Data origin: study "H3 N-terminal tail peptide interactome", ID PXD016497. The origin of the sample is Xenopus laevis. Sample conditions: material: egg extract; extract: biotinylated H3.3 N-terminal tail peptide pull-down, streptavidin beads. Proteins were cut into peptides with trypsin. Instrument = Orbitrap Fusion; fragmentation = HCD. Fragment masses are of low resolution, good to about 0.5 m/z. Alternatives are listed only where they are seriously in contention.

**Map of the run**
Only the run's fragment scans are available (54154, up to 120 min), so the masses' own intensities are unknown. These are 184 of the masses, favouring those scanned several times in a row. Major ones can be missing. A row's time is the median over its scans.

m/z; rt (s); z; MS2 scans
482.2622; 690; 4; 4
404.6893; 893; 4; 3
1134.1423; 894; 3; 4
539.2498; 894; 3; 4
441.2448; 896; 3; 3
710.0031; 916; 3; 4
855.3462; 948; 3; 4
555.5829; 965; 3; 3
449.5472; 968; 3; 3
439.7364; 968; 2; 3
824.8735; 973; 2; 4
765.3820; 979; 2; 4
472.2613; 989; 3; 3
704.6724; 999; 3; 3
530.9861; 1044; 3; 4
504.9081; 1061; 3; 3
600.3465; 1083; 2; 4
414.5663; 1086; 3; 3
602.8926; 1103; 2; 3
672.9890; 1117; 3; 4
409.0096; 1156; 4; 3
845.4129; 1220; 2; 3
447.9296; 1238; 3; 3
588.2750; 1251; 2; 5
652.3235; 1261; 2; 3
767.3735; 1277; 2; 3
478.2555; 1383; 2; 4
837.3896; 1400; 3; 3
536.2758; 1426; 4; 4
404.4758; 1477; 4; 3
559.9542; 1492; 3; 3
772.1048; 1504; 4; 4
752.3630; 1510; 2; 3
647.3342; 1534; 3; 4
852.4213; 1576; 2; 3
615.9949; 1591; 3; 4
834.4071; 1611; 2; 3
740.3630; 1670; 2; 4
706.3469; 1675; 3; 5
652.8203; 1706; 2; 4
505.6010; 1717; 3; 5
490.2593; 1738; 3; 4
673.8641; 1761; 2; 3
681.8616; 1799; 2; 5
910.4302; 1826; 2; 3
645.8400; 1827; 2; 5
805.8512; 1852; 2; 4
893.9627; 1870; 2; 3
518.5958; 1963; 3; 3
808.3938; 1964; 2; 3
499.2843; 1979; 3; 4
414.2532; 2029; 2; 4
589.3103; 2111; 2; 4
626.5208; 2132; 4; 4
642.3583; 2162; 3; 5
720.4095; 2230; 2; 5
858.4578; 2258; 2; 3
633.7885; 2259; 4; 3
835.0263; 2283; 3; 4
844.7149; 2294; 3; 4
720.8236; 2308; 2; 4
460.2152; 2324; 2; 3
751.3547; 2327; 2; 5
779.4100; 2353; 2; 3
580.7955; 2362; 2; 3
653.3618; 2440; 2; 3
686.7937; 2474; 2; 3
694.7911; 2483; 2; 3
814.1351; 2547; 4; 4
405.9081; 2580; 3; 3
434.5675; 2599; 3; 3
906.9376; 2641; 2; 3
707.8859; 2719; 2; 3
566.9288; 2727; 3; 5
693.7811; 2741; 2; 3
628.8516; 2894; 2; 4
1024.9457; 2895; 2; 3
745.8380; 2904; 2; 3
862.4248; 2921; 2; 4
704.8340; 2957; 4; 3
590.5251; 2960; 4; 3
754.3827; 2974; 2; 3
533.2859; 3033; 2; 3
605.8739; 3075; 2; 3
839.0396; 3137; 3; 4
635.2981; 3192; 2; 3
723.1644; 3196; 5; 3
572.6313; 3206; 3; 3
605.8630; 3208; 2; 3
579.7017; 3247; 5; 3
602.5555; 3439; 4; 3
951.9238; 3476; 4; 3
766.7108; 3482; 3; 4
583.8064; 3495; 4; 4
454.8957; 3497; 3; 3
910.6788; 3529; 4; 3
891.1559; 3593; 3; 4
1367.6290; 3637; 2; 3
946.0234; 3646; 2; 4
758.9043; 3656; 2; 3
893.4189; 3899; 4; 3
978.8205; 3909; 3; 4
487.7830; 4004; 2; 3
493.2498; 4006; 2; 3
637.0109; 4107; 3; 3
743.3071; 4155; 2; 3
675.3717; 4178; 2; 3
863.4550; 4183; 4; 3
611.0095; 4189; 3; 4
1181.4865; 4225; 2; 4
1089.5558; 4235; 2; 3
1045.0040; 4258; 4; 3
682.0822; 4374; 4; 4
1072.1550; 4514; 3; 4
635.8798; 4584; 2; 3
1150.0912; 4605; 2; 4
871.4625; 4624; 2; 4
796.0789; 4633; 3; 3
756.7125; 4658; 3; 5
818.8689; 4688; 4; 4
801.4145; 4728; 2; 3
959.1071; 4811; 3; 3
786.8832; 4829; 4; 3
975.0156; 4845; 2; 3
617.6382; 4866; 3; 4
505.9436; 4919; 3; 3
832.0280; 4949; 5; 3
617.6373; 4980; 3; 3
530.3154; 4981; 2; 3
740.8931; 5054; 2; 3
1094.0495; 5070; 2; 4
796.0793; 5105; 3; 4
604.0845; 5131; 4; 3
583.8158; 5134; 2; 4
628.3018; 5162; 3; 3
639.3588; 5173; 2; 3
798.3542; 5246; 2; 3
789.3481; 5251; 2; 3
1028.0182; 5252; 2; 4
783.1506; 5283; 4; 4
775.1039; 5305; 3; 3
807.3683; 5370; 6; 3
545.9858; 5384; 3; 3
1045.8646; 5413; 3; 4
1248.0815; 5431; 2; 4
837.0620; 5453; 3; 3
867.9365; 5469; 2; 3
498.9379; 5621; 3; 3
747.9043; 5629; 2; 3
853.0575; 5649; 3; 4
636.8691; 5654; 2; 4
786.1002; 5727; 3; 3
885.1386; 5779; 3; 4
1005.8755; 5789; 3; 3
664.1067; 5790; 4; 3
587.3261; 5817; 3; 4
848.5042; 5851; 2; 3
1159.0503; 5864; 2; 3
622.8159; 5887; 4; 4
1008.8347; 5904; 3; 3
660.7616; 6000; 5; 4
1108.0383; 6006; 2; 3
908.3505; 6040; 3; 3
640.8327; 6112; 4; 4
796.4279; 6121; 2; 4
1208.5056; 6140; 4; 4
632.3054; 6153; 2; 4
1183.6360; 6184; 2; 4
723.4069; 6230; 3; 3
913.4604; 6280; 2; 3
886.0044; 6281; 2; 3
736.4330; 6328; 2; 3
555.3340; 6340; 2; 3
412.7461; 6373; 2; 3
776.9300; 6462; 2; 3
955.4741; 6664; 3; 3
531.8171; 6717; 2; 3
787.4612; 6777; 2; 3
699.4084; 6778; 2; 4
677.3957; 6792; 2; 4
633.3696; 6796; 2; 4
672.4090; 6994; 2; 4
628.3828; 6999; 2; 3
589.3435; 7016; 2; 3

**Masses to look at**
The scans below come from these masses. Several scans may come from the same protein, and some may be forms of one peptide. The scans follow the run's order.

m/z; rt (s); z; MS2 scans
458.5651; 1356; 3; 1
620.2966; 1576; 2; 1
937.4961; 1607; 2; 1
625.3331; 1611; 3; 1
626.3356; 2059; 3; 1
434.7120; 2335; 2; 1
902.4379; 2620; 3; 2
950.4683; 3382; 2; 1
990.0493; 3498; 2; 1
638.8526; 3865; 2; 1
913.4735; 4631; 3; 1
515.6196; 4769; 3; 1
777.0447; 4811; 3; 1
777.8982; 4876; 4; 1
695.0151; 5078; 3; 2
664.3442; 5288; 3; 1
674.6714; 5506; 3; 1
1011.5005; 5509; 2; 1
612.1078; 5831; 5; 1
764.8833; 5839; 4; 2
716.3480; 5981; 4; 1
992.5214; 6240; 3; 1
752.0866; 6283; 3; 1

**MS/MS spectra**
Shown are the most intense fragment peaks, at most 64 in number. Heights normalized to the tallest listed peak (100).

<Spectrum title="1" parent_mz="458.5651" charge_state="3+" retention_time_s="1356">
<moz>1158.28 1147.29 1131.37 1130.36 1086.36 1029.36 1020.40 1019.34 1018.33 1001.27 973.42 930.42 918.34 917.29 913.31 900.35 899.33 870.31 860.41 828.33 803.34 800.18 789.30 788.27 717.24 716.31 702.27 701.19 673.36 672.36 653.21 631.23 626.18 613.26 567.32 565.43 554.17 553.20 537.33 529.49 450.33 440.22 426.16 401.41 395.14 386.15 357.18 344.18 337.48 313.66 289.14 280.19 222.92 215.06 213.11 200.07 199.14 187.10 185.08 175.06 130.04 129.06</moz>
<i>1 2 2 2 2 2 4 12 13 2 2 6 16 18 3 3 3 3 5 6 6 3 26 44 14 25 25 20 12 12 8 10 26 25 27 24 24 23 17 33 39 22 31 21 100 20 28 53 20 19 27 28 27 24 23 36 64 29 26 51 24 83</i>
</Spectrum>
Fragment assignments: 175.06: y1 +R; 289.14: y2 +N; 426.16: y3 +H; 554.17: y4 +Q; 701.19: y5 +F; 788.27: y6 +S; 395.14: y6++; 917.29: y7 +E; 1018.33: y8 +T; 631.23: y10++ +LE; 337.48: b6++; 899.33: y7-H2O; 900.35: y7-NH3; 450.33: y7-H2O++; 1130.36: y9-NH3; 565.43: y9-H2O++; 930.42: b8-H2O; 199.14: a2; 386.15: y6-NH3++ or y6-H2O++; 789.30: y6 iso1; 1131.37: y9-NH3 iso1
Putative peptide: LLETESFQHNR
Reliability: secure

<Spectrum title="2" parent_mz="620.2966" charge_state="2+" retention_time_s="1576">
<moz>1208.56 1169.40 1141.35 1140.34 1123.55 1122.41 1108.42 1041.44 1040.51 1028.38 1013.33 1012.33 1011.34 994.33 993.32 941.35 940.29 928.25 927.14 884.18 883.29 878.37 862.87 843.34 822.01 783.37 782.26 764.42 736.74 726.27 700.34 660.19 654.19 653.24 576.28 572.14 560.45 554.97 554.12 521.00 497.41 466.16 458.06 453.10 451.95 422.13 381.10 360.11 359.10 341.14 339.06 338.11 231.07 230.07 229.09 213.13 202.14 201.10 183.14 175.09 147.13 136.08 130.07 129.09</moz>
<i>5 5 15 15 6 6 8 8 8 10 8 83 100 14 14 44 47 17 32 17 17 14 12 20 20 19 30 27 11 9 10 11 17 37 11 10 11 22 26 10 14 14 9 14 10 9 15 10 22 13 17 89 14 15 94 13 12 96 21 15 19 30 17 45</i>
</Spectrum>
Fragment assignments: 175.09: y1 +R; 338.11: y2 +Y; 453.10: y3 +D; 554.12: y4 +T; 653.24: y5 +V; 782.26: y6 +E; 883.29: y7 +T; 940.29: y8 +G; 1011.34: y9 +A; 1140.34: y10 +E; 229.09: b2 +VE; 458.06: b5 +AGT; 993.32: y9-H2O; 994.33: y9-NH3; 1122.41: y10-H2O; 201.10: a2; 136.08: immonium Y; 654.19: y5 iso1; 783.37: y6 iso1
Putative peptide: VEAGTEVTDYR
Reliability: secure

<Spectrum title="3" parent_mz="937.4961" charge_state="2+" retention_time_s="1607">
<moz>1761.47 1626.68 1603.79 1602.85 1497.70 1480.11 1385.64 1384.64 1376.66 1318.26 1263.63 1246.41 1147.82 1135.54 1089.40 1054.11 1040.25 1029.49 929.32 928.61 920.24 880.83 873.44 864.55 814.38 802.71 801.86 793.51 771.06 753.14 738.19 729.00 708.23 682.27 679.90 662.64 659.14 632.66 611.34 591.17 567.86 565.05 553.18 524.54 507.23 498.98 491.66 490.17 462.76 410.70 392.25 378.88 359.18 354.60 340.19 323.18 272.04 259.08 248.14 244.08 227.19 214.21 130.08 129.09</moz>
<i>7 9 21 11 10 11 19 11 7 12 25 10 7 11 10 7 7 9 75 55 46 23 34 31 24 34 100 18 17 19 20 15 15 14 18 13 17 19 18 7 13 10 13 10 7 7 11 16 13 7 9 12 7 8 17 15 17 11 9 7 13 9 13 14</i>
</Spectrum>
Fragment assignments: 248.14: y2 +TK; 490.17: y4 +LE; 1089.40: y9; 1263.63: y11 +SS; 632.66: y11++; 1376.66: y12 +I; 1602.85: y14 +PE; 801.86: y14++; 880.83: y16++ +GT; 272.04: b3 +LGT; 611.34: b6 +PEI; 1384.64: b13; 1497.70: b14 +L; 1626.68: b15 +E; 864.55: b16++ +T; 129.09: y1-H2O; 359.18: y3-H2O; 244.08: a3; 928.61: precursor-H2O++; 929.32: precursor-NH3++
Putative peptide: LGTPEISSADRKELETK
Reliability: secure

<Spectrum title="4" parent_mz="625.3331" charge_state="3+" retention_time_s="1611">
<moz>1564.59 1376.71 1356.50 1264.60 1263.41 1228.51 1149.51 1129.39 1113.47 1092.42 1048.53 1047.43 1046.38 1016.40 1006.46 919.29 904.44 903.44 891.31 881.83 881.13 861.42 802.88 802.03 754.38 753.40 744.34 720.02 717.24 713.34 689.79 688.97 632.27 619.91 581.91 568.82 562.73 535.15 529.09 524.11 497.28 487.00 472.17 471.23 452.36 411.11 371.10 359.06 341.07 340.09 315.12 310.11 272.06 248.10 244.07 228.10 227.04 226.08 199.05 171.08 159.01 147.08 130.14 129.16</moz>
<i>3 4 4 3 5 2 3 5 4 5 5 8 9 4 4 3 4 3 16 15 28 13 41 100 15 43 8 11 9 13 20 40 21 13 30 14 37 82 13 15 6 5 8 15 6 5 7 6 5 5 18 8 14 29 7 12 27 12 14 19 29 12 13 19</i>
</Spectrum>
Same neutral mass as scan 3, at another charge and at about the same time. The peaks in common include that scan's b3, y2, y11, y11++, y12, y14++ and y16++.
Fragment assignments: 147.08: y1 +K; 248.10: y2 +T; 310.11: y5++ +ELE; 903.44: y7 +RK; 452.36: y7++; 1263.41: y11; 632.27: y11++; 1376.71: y12 +I; 688.97: y12++; 753.40: y13++ +E; 802.03: y14++ +P; 535.15: y14+++; 568.82: y15+++ +T; 881.13: y16++ +G; 171.08: b2 +LG; 272.06: b3 +T; 129.16: y1-H2O; 359.06: y3-H2O; 744.34: y13-H2O++; 562.73: y15-H2O+++; 244.07: a3; 341.07: a4; 1264.60: y11 iso1
Putative peptide: LGTPEISSADRKELETK
Reliability: secure

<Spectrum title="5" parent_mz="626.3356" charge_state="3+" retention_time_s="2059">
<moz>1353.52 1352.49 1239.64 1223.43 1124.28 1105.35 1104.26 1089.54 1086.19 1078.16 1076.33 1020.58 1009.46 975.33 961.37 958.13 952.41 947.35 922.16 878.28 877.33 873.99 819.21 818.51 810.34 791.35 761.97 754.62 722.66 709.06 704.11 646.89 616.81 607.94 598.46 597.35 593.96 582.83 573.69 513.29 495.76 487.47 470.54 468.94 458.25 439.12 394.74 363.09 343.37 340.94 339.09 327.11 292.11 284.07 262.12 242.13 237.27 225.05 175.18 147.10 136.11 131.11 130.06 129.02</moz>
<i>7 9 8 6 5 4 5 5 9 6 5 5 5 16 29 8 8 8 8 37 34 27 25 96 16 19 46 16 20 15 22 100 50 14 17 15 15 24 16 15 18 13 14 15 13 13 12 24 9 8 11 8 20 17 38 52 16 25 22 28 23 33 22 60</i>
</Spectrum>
Fragment assignments: 147.10: y1 +K; 284.07: y2 +H; 597.35: y5 +AEL; 952.41: y8 +VQQ; 598.46: y10++ +SR; 646.89: y11++ +P; 761.97: y13++ +DD; 818.51: y14++ +L; 242.13: b2 +LQ; 129.02: y1-H2O; 225.05: b2-NH3; 327.11: a3
Putative peptide: LQLDDPSRVQQAELHK
Reliability: secure

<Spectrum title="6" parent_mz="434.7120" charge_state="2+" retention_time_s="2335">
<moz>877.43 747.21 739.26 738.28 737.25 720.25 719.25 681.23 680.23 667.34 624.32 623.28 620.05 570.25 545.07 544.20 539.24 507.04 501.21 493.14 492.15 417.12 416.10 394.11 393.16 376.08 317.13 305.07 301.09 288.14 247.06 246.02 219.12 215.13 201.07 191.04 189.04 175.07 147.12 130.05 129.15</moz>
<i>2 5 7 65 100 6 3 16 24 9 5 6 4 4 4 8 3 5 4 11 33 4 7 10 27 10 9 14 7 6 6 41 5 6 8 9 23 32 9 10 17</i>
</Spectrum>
Fragment assignments: 175.07: y1 +R; 393.16: y3 +AF; 492.15: y4 +V; 623.28: y5 +M; 680.23: y6 +G; 737.25: y7 +G; 189.04: b2 +MG; 246.02: b3 +G; 305.07: y2-NH3; 376.08: y3-NH3; 720.25: y7-NH3; 394.11: y3 iso1; 493.14: y4 iso1
Putative peptide: MGGMVAFR
Reliability: secure

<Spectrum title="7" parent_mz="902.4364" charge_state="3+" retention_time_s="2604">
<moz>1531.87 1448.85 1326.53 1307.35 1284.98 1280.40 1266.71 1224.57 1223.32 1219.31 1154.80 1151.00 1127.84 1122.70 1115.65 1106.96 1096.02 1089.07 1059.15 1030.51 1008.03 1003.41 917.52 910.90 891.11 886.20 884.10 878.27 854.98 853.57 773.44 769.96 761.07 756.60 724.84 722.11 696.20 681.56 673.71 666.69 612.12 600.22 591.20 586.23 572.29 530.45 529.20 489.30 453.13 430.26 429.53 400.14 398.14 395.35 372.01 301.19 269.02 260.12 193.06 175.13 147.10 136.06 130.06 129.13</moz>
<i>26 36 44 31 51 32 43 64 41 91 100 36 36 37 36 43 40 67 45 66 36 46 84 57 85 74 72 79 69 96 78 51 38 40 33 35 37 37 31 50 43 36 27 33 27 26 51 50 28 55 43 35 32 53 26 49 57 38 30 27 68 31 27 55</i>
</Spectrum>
Fragment assignments: 147.10: y1 +K; 260.12: y2 +I; 1089.07: y20++; 1154.80: y21++ +M; 1219.31: y22++ +E; 1284.98: y23++ +M; 269.02: b2 +HM; 398.14: b3 +E; 529.20: b4 +M; 878.27: b7 +YAD; 917.52: b16++; 1030.51: b18++ +PE; 1059.15: b19++ +G; 1280.40: b23++; 129.13: y1-H2O; 372.01: y3-NH3; 572.29: y5-NH3; 612.12: b16+++ or b10++; 136.06: immonium Y
Putative peptide: HMEMYADKESRGGVLEPEGTVEIK
Reliability: probable

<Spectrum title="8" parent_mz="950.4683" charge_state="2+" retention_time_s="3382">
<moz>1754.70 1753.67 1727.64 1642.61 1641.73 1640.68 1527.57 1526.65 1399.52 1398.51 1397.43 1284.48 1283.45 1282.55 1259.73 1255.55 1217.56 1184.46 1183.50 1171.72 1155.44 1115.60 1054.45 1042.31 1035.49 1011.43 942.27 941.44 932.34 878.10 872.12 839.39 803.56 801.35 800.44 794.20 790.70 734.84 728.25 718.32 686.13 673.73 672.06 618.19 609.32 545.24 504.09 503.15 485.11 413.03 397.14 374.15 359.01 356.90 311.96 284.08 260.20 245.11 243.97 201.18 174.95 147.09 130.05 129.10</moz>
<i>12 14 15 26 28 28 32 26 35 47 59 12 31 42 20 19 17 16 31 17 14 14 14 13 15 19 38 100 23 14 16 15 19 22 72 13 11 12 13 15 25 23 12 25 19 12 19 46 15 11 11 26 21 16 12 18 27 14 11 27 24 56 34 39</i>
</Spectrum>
Fragment assignments: 147.09: y1 +K; 260.20: y2 +I; 374.15: y3 +N; 503.15: y4 +E; 618.19: y5 +D; 1217.56: y11; 609.32: y11++; 673.73: y12++ +E; 1183.50: b11; 1282.55: b12 +V; 1397.43: b13 +D; 1526.65: b14 +E; 1640.68: b15 +N; 1753.67: b16 +I; 129.10: y1-H2O; 485.11: y4-H2O; 397.14: a4; 941.44: precursor-H2O++; 504.09: y4 iso1; 1184.46: b11 iso1; 1283.45: b12 iso1; 1398.51: b13 iso1; 1641.73: b15 iso1; 1754.70: b16 iso1
Putative peptide: (pyro)-QLAEEEGTRSVVDENIK
Reliability: secure

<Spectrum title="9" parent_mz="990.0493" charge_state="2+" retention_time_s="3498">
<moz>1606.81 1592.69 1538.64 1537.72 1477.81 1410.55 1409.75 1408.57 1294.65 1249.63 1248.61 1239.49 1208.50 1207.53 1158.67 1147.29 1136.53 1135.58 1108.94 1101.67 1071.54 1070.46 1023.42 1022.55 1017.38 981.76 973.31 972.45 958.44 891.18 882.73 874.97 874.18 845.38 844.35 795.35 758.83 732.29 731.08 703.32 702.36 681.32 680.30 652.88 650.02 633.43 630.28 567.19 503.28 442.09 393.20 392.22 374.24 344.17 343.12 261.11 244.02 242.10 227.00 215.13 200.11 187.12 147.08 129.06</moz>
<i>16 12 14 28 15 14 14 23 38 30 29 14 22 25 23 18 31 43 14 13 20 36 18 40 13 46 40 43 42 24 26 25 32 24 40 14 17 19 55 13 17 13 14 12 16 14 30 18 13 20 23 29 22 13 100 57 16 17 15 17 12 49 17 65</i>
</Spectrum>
Fragment assignments: 147.08: y1 +K; 261.11: y2 +N; 374.24: y3 +L; 630.28: y7; 844.35: y9 +LT; 1070.46: y11 +II; 1207.53: y12 +H; 1294.65: y13 +S; 1408.57: y14 +N; 1537.72: y15 +E; 215.13: b2 +TI; 343.12: b3 +Q; 442.09: b4 +V; 1022.55: b9; 1135.58: b10 +I; 1248.61: b11 +L; 1477.81: b14 +TGA; 129.06: y1-H2O; 244.02: y2-NH3; 187.12: a2; 845.38: y9 iso1; 1023.42: b9 iso1; 1071.54: y11 iso1; 1136.53: b10 iso1; 1208.50: y12 iso1; 1409.75: y14 iso1; 1538.64: y15 iso1
Putative peptide: TIQVENSHIILTGAGALNK
Reliability: secure

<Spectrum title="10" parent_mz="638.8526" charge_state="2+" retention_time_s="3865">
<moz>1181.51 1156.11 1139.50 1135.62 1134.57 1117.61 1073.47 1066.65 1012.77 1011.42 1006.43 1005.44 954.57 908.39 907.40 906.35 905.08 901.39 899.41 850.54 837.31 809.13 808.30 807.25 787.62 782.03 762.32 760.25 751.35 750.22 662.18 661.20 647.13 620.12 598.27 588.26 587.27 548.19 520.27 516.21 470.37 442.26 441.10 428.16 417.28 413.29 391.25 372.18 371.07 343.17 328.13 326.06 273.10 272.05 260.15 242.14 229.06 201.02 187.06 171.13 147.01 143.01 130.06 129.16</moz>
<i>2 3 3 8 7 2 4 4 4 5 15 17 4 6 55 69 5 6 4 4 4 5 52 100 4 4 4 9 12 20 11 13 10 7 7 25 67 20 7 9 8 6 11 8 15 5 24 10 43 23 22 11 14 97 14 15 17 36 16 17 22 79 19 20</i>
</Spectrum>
Fragment assignments: 147.01: y1 +K; 260.15: y2 +I; 391.25: y3 +M; 587.27: y5 +PV; 750.22: y6 +Y; 807.25: y7 +G; 906.35: y8 +V; 1005.44: y9 +V; 1134.57: y10 +E; 143.01: b2 +AA; 272.05: b3 +E; 371.07: b4 +V; 242.14: y2-H2O; 1117.61: y10-NH3; 343.17: a4; 372.18: b4 iso1; 588.26: y5 iso1; 751.35: y6 iso1; 808.30: y7 iso1
Putative peptide: AAEVVGYPVMIK
Reliability: secure

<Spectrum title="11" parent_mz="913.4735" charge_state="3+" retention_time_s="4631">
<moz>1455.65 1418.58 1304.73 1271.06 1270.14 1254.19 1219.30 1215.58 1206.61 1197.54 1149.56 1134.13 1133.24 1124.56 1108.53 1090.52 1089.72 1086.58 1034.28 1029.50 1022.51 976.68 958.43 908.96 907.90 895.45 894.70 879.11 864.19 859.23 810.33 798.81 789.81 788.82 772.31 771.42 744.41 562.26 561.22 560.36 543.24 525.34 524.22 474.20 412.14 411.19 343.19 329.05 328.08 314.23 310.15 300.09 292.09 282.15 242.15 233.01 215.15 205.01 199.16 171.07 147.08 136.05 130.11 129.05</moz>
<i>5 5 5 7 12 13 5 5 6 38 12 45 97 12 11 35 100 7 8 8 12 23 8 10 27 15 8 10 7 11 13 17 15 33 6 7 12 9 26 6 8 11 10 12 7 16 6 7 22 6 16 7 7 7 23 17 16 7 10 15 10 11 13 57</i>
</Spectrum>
Fragment assignments: 147.08: y1 +K; 310.15: y2 +Y; 411.19: y3 +T; 524.22: y4 +I; 810.33: y7 +GND; 1022.51: y9 +VI; 788.82: y14++; 895.45: y16++ +PD; 976.68: y17++ +Y; 1089.72: y19++ +PE; 1133.24: y20++ +S; 1197.54: y21++ +K; 233.01: b2 +MT; 474.20: b4 +LK; 561.22: b5 +S; 1108.53: b20++; 1215.58: b22++ +IT; 129.05: y1-H2O; 292.09: y2-H2O; 328.08: b3-H2O; 543.24: b5-H2O; 1029.50: b9-H2O; 205.01: a2; 1124.56: y20-NH3++ or y20-H2O++; 136.05: immonium Y; 562.26: b5 iso1
Putative peptide: MTLKSPEYPDGRDIIVIGNDITYK
Reliability: secure

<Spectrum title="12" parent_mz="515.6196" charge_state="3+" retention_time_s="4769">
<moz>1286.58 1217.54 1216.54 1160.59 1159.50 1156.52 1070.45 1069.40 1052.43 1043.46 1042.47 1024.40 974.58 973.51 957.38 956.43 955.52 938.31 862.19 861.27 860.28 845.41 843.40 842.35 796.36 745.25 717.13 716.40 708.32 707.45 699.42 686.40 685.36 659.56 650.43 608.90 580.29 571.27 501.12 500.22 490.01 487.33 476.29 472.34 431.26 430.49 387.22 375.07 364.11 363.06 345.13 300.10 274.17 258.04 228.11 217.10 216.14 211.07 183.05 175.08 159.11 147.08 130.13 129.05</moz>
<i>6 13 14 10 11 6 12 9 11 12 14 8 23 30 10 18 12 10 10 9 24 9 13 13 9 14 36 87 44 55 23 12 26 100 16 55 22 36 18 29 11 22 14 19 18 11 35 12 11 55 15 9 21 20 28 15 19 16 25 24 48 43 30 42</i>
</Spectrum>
Fragment assignments: 147.08: y1 +K; 363.06: y3 +SE; 476.29: y4 +I; 973.51: y8; 487.33: y8++; 1159.50: y9 +W; 580.29: y9++; 387.22: y9+++; 1216.54: y10 +G; 608.90: y10++; 659.56: y11++ +T; 716.40: y12++ +N; 228.11: b2 +IN; 685.36: b6; 956.43: b8 +DR; 1069.40: b9 +L; 129.05: y1-H2O; 345.13: y3-H2O; 843.40: y7-NH3; 955.52: y8-H2O; 650.43: y11-H2O++; 707.45: y12-H2O++; 211.07: b2-NH3; 571.27: y5-H2O or y9-H2O++; 159.11: immonium W; 364.11: y3 iso1; 686.40: b6 iso1; 957.38: b8 iso1; 974.58: y8 iso1; 1160.59: y9 iso1; 1217.54: y10 iso1
Putative peptide: INTGWLDRLISEK
Reliability: secure

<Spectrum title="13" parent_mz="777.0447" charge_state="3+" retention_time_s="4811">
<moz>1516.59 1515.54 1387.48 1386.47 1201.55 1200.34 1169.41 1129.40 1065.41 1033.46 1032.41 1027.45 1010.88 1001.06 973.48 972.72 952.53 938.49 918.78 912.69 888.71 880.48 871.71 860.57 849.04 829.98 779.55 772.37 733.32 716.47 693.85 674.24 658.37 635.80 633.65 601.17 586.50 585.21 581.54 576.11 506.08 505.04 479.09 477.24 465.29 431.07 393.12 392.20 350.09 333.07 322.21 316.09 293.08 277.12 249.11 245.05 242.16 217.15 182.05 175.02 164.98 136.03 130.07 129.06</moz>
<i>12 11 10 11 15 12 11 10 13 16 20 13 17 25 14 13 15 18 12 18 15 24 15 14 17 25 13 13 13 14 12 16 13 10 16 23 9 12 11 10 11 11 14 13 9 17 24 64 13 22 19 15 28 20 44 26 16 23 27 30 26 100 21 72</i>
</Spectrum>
Fragment assignments: 182.05: y1 +Y; 1032.41: y8; 1129.40: y9 +P; 849.04: y14++; 1027.45: y17++ +DLK; 277.12: b2 +YL; 392.20: b3 +D; 601.17: b10++; 952.53: b16++; 293.08: y2-H2O; 1001.06: b17-H2O++; 249.11: a2; 477.24: a4; 479.09: y4-H2O or y12-H2O+++; 136.03: immonium Y; 393.12: b3 iso1; 1033.46: y8 iso1
Putative peptide: YLDLKPFADHPKYPFADEY
Reliability: probable

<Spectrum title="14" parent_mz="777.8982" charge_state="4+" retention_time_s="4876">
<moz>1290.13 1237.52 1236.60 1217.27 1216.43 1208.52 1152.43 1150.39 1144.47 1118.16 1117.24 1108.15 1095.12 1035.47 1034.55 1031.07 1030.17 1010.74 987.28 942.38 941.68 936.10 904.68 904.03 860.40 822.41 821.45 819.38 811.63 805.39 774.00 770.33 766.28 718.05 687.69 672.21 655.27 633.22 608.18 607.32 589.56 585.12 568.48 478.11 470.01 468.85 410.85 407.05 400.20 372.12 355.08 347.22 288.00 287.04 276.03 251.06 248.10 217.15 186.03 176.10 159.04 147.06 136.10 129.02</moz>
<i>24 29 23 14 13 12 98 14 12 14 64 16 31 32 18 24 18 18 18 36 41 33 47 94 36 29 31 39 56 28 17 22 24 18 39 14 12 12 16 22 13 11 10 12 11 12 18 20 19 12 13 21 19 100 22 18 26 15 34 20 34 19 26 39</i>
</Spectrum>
Fragment assignments: 147.06: y1 +K; 248.10: y2 +T; 347.22: y3 +V; 607.32: y5 +PY; 1236.60: y11; 633.22: y17+++; 1035.47: y19++ +GD; 1152.43: y21++ +AY; 1216.43: y22++ +Q; 1290.13: y23++ +F; 904.03: y24+++ +M; 941.68: y25+++ +I; 159.04: b2 +TG; 287.04: b3 +Q; 400.20: b4 +I; 1031.07: b19++; 1144.47: b21++ +LI; 129.02: y1-H2O; 687.69: b19+++ or y12++; 805.39: y7-NH3 or y22-H2O+++; 860.40: y23+++ or b8-NH3; 136.10: immonium Y
Putative peptide: TGQIMFQAYGDKQGPLHGMLINTPYVTK
Reliability: secure

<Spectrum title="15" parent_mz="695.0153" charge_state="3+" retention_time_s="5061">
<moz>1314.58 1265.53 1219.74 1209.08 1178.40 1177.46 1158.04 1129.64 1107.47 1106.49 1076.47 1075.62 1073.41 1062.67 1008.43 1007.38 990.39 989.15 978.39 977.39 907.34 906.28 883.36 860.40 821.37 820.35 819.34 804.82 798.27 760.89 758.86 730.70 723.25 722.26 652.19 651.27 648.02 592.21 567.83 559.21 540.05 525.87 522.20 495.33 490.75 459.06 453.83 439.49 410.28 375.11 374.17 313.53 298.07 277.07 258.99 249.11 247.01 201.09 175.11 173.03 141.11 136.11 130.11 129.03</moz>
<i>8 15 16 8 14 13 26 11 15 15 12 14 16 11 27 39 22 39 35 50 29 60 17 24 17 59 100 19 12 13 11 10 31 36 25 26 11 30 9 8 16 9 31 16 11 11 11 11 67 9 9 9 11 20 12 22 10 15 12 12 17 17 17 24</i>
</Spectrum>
Fragment assignments: 175.11: y1 +R; 375.11: y3 +VT; 522.20: y4 +F; 651.27: y5 +E; 722.26: y6 +A; 819.34: y7 +P; 410.28: y7++; 977.39: y9 +AS; 798.27: y14++; 247.01: b2 +MD; 1007.38: b8; 1106.49: b9 +V; 258.99: y2-NH3; 453.83: b7++ or y8++; 906.28: b7 or y8; 1177.46: b10 or y11; 820.35: y7 iso1; 978.39: y9 iso1; 1008.43: b8 iso1
Putative peptide: MDLQRDFTVASPAEFVTR
Reliability: secure

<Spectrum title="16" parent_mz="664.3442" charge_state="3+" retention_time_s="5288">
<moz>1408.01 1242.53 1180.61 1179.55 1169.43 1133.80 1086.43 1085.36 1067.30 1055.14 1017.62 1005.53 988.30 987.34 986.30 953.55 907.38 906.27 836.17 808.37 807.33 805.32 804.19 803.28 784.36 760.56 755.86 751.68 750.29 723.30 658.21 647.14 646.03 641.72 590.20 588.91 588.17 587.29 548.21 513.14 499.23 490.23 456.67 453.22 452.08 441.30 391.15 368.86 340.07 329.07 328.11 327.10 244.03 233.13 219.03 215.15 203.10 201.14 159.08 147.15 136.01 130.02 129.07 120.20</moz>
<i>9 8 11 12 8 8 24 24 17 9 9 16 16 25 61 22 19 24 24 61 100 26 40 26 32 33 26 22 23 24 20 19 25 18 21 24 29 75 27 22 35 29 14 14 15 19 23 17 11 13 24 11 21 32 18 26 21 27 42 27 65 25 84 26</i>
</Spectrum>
Against scan 10, this peptide measures about 714.32 Da heavier. Recurring here: that scan's y1, y3, y5, y6, y7, y8 and y9. Moved by the same mass: that scan's b3 to 986.30 (b10 here), b4 to 1085.36 (b11 here).
Fragment assignments: 147.15: y1 +K; 391.15: y3 +MI; 490.23: y4 +V; 587.29: y5 +P; 750.29: y6 +Y; 807.33: y7 +G; 906.27: y8 +V; 1005.53: y9 +V; 986.30: b10; 1085.36: b11 +V; 751.68: b15++; 129.07: y1-H2O; 159.08: a2; 136.01: immonium Y; 588.17: y5 iso1; 808.37: y7 iso1; 987.34: b10 iso1
Putative peptide: DADDGLKAAEVVGYPVMIK
Reliability: probable

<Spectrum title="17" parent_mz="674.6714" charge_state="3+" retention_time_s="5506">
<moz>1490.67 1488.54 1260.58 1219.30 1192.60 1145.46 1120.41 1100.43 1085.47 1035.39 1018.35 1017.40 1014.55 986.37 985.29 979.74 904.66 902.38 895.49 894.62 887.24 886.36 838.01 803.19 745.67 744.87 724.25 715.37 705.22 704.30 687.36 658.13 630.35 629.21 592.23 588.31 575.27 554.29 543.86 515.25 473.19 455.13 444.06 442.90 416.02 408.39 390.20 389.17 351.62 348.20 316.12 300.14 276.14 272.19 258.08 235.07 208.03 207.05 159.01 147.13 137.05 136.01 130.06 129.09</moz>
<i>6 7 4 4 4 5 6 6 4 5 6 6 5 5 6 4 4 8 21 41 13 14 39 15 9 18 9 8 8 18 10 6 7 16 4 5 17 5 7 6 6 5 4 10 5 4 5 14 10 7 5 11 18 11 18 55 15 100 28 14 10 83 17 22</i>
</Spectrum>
Fragment assignments: 147.13: y1 +K; 276.14: y2 +E; 389.17: y3 +L; 575.27: y4 +W; 704.30: y5 +E; 902.38: y7 +VV; 1017.40: y8 +D; 1145.46: y9 +K; 687.36: y11++ +NN; 744.87: y12++ +D; 838.01: y13++ +W; 894.62: y14++ +L; 235.07: b2 +AY; 348.20: b3 +L; 1120.41: b9; 724.25: b12++ +VVE; 129.09: y1-H2O; 258.08: y2-H2O; 715.37: b12-H2O++; 207.05: a2; 136.01: immonium Y; 159.01: immonium W; 390.20: y3 iso1; 705.22: y5 iso1
Putative peptide: AYLWDNNKDVVEWLEK
Reliability: secure

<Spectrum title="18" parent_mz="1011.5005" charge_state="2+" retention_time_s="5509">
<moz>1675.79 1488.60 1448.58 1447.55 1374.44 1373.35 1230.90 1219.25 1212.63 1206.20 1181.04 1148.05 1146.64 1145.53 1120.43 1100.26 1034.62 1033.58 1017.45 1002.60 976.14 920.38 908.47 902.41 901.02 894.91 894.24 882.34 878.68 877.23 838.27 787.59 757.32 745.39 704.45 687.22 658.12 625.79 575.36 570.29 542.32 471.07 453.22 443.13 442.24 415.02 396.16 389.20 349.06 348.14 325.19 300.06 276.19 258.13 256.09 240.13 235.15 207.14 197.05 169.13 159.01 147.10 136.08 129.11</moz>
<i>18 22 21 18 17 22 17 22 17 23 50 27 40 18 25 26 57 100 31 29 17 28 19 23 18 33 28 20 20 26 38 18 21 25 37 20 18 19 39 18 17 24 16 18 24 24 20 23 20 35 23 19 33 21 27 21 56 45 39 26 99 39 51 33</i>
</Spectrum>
Same neutral mass as scan 17, at another charge and at about the same time. Recurring here: that scan's y3, y4, y5, y7, y8, y9, y13++ and y14++.
Fragment assignments: 147.10: y1 +K; 276.19: y2 +E; 389.20: y3 +L; 575.36: y4 +W; 704.45: y5 +E; 902.41: y7 +VV; 1017.45: y8 +D; 1145.53: y9 +K; 1488.60: y12 +DNN; 838.27: y13++ +W; 894.91: y14++ +L; 976.14: y15++ +Y; 235.15: b2 +AY; 348.14: b3 +L; 1120.43: b9; 1447.55: b12 +VVE; 129.11: y1-H2O; 258.13: y2-H2O; 207.14: a2; 1002.60: precursor-H2O++; 136.08: immonium Y; 159.01: immonium W; 1448.58: b12 iso1
Putative peptide: AYLWDNNKDVVEWLEK
Reliability: secure

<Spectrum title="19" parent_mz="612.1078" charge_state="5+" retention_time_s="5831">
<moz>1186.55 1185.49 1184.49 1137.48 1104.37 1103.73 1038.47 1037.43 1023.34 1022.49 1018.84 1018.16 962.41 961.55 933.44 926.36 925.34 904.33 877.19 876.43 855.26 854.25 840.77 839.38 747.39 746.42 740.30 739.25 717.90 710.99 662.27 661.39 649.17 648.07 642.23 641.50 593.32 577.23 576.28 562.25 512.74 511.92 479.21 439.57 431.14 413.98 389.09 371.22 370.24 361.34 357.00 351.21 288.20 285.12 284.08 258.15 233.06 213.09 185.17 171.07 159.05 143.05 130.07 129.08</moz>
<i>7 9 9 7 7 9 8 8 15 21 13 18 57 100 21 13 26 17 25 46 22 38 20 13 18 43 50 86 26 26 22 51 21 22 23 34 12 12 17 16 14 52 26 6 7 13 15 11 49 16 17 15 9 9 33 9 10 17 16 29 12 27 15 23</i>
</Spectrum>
Fragment assignments: 351.21: y3 +GFK; 479.21: y4 +K; 642.23: y5 +Y; 739.25: y6 +P; 370.24: y6++; 854.25: y7 +D; 925.34: y8 +A; 1022.49: y9 +P; 1137.48: y10 +D; 171.07: b2 +IG; 284.08: b3 +L; 717.90: b12++; 1018.16: b17++; 129.08: y1-H2O; 143.05: a2; 511.92: b13+++ or y9++; 159.05: immonium W; 740.30: y6 iso1; 855.26: y7 iso1; 926.36: y8 iso1; 1023.34: y9 iso1
Putative peptide: IGLAEEIRHMFHVAWEDPADPYKGFK
Reliability: secure

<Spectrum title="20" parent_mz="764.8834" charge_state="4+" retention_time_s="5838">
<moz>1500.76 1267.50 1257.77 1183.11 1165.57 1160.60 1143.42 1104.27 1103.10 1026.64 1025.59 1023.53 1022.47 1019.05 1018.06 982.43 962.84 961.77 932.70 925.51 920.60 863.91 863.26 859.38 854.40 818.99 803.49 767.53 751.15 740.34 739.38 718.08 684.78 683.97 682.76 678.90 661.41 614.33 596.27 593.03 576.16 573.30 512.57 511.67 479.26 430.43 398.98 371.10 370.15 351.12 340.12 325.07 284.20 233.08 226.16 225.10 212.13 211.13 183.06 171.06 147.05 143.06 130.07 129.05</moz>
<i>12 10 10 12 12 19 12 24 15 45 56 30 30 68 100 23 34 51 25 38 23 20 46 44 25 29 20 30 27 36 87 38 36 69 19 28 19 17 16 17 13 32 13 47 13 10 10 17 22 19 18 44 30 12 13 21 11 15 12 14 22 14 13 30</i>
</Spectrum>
Same neutral mass as scan 19, at another charge and at about the same time. Shared peaks include scan 19's b17++, y3, y4, y6, y6++, y7, y8 and y9.
Fragment assignments: 147.05: y1 +K; 351.12: y3 +GF; 479.26: y4 +K; 739.38: y6 +PY; 370.15: y6++; 854.40: y7 +D; 925.51: y8 +A; 1022.47: y9 +P; 511.67: y9++; 171.06: b2 +IG; 284.20: b3 +L; 576.16: b10++; 718.08: b12++ +FH; 767.53: b13++ +V; 1018.06: b17++; 129.05: y1-H2O; 143.06: a2; 740.34: y6 iso1
Putative peptide: IGLAEEIRHMFHVAWEDPADPYKGFK
Reliability: secure

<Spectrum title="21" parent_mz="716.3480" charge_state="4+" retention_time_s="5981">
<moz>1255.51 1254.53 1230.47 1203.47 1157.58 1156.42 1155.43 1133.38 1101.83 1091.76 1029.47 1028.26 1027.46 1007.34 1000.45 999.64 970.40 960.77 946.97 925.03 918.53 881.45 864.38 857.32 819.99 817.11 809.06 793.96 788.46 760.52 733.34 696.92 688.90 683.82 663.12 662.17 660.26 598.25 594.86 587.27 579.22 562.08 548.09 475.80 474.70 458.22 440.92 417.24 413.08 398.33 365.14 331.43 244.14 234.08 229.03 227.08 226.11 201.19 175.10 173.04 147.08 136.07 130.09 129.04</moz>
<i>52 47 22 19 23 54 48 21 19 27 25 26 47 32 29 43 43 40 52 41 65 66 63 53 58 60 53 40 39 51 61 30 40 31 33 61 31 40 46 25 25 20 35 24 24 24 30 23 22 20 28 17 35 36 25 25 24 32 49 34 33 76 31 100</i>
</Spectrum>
Fragment assignments: 175.10: y1 +R; 417.24: y3 +IE; 548.09: y4 +M; 662.17: y5 +N; 733.34: y6 +A; 864.38: y7 +M; 1027.46: y8 +Y; 1155.43: y9 +Q; 1254.53: y10 +V; 760.52: y13++ +AGH; 817.11: y14++ +L; 881.45: y15++ +E; 946.97: y16++ +M; 365.14: b6++; 857.32: b7 +E; 970.40: b8 +L; 1230.47: b10 +ME; 918.53: b16++; 136.07: immonium Y; 663.12: y5 iso1
Putative peptide: LKQENDELMELAGHVQYMANMIER
Reliability: secure

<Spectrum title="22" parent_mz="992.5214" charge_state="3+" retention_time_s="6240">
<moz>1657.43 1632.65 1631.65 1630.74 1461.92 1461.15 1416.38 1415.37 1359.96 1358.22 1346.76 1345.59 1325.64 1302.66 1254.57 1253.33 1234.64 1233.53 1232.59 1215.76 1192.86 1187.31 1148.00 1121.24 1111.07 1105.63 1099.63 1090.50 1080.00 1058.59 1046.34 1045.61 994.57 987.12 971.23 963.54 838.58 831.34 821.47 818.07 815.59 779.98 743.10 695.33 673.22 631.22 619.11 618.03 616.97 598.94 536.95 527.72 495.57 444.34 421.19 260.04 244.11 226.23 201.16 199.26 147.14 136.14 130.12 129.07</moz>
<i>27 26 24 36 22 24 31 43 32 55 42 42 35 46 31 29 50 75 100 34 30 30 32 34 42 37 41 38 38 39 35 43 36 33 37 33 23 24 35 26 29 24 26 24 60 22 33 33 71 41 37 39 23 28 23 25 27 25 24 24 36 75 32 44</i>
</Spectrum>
Fragment assignments: 147.14: y1 +K; 260.04: y2 +I; 444.34: y4 +AL; 1232.59: y10; 616.97: y10++; 1345.59: y11 +I; 631.22: b5; 831.34: b7 +SL; 495.57: b9++ +GT; 1090.50: b10 +T; 1630.74: b14; 815.59: b14++; 1415.37: b24++; 129.07: a1 or y1-H2O; 136.14: immonium Y; 1233.53: y10 iso1; 1346.76: y11 iso1; 1631.65: b14 iso1
Putative peptide: RFQAQSLGTTYVYDIPEMFRQALIK
Reliability: probable

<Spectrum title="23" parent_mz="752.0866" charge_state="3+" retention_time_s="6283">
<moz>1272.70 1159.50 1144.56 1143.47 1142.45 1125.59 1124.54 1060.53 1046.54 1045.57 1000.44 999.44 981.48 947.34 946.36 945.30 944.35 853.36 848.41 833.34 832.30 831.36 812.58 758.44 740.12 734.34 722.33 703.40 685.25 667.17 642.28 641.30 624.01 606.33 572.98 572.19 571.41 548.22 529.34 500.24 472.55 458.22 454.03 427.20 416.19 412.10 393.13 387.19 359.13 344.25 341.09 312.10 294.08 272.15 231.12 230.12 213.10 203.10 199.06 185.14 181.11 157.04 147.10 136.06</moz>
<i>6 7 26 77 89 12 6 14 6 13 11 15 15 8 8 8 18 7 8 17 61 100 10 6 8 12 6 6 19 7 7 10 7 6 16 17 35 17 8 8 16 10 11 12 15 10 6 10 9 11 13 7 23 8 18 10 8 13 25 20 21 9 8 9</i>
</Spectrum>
Fragment assignments: 147.10: y1 +K; 231.12: y5++; 548.22: y6 +S; 734.34: y7 +W; 831.36: y8 +P; 416.19: y8++; 944.35: y9 +L; 1045.57: y10 +T; 1142.45: y11 +P; 185.14: b2 +IA; 272.15: b3 +S; 359.13: b4 +S; 571.41: b6 +IV; 999.44: b11; 500.24: b11++; 387.19: y4-NH3; 1124.54: y11-H2O; 341.09: b4-H2O; 853.36: b9-H2O; 981.48: b11-H2O; 703.40: b15-H2O++; 157.04: a2; 832.30: y8 iso1; 945.30: y9 iso1; 1000.44: b11 iso1; 1046.54: y10 iso1; 1143.47: y11 iso1
Putative peptide: IASSIVAQTAGIPTLPWSGSGLK
Reliability: secure

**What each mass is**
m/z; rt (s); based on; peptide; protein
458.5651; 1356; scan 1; LLETESFQHNR; acaca.S
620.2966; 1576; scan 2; VEAGTEVTDYR; acaca.S
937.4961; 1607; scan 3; LGTPEISSADRKELETK; acaca.S
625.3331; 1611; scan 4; LGTPEISSADRKELETK; acaca.S
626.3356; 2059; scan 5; LQLDDPSRVQQAELHK; acaca.S
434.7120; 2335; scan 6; MGGMVAFR; acaca.S
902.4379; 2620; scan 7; HMEMYADKESRGGVLEPEGTVEIK; acaca.S
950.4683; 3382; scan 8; (pyro)-QLAEEEGTRSVVDENIK; acaca.S
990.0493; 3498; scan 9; TIQVENSHIILTGAGALNK; acaca.S
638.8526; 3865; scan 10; AAEVVGYPVMIK; acaca.S
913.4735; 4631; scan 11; MTLKSPEYPDGRDIIVIGNDITYK; acaca.S
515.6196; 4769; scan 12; INTGWLDRLISEK; acaca.S
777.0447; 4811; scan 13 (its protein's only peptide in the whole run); YLDLKPFADHPKYPFADEY; akr1c2.L (rests on one peptide)
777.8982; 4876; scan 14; TGQIMFQAYGDKQGPLHGMLINTPYVTK; acaca.S
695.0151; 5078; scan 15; MDLQRDFTVASPAEFVTR; acaca.S
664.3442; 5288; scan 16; DADDGLKAAEVVGYPVMIK; acaca.S
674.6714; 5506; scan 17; AYLWDNNKDVVEWLEK; acaca.S
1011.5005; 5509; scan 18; AYLWDNNKDVVEWLEK; acaca.S
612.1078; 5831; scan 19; IGLAEEIRHMFHVAWEDPADPYKGFK; acaca.S
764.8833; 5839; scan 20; IGLAEEIRHMFHVAWEDPADPYKGFK; acaca.S
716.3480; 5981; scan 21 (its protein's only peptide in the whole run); LKQENDELMELAGHVQYMANMIER; gmnn.L (rests on one peptide)
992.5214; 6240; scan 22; RFQAQSLGTTYVYDIPEMFRQALIK; acaca.S
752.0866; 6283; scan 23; IASSIVAQTAGIPTLPWSGSGLK; acaca.S

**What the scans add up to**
- Scans 1, 2, 3, 4, 5, 6, 7, 8, 9, 10, 11, 12, 14, 15, 16, 17, 18, 19, 20, 22 and 23: 18 peptides of acetyl-CoA carboxylase (acaca.S, A0A1L8H7I7). These scans cover residues 94-111, 244-266, 293-311, 597-620, 818-833, 1233-1240, 1412-1422, 1555-1582, 1589-1613, 1666-1689, 1726-1751, 1840-1858, 2106-2129, 2153-2169 and 2263-2295 of its 2349 residues.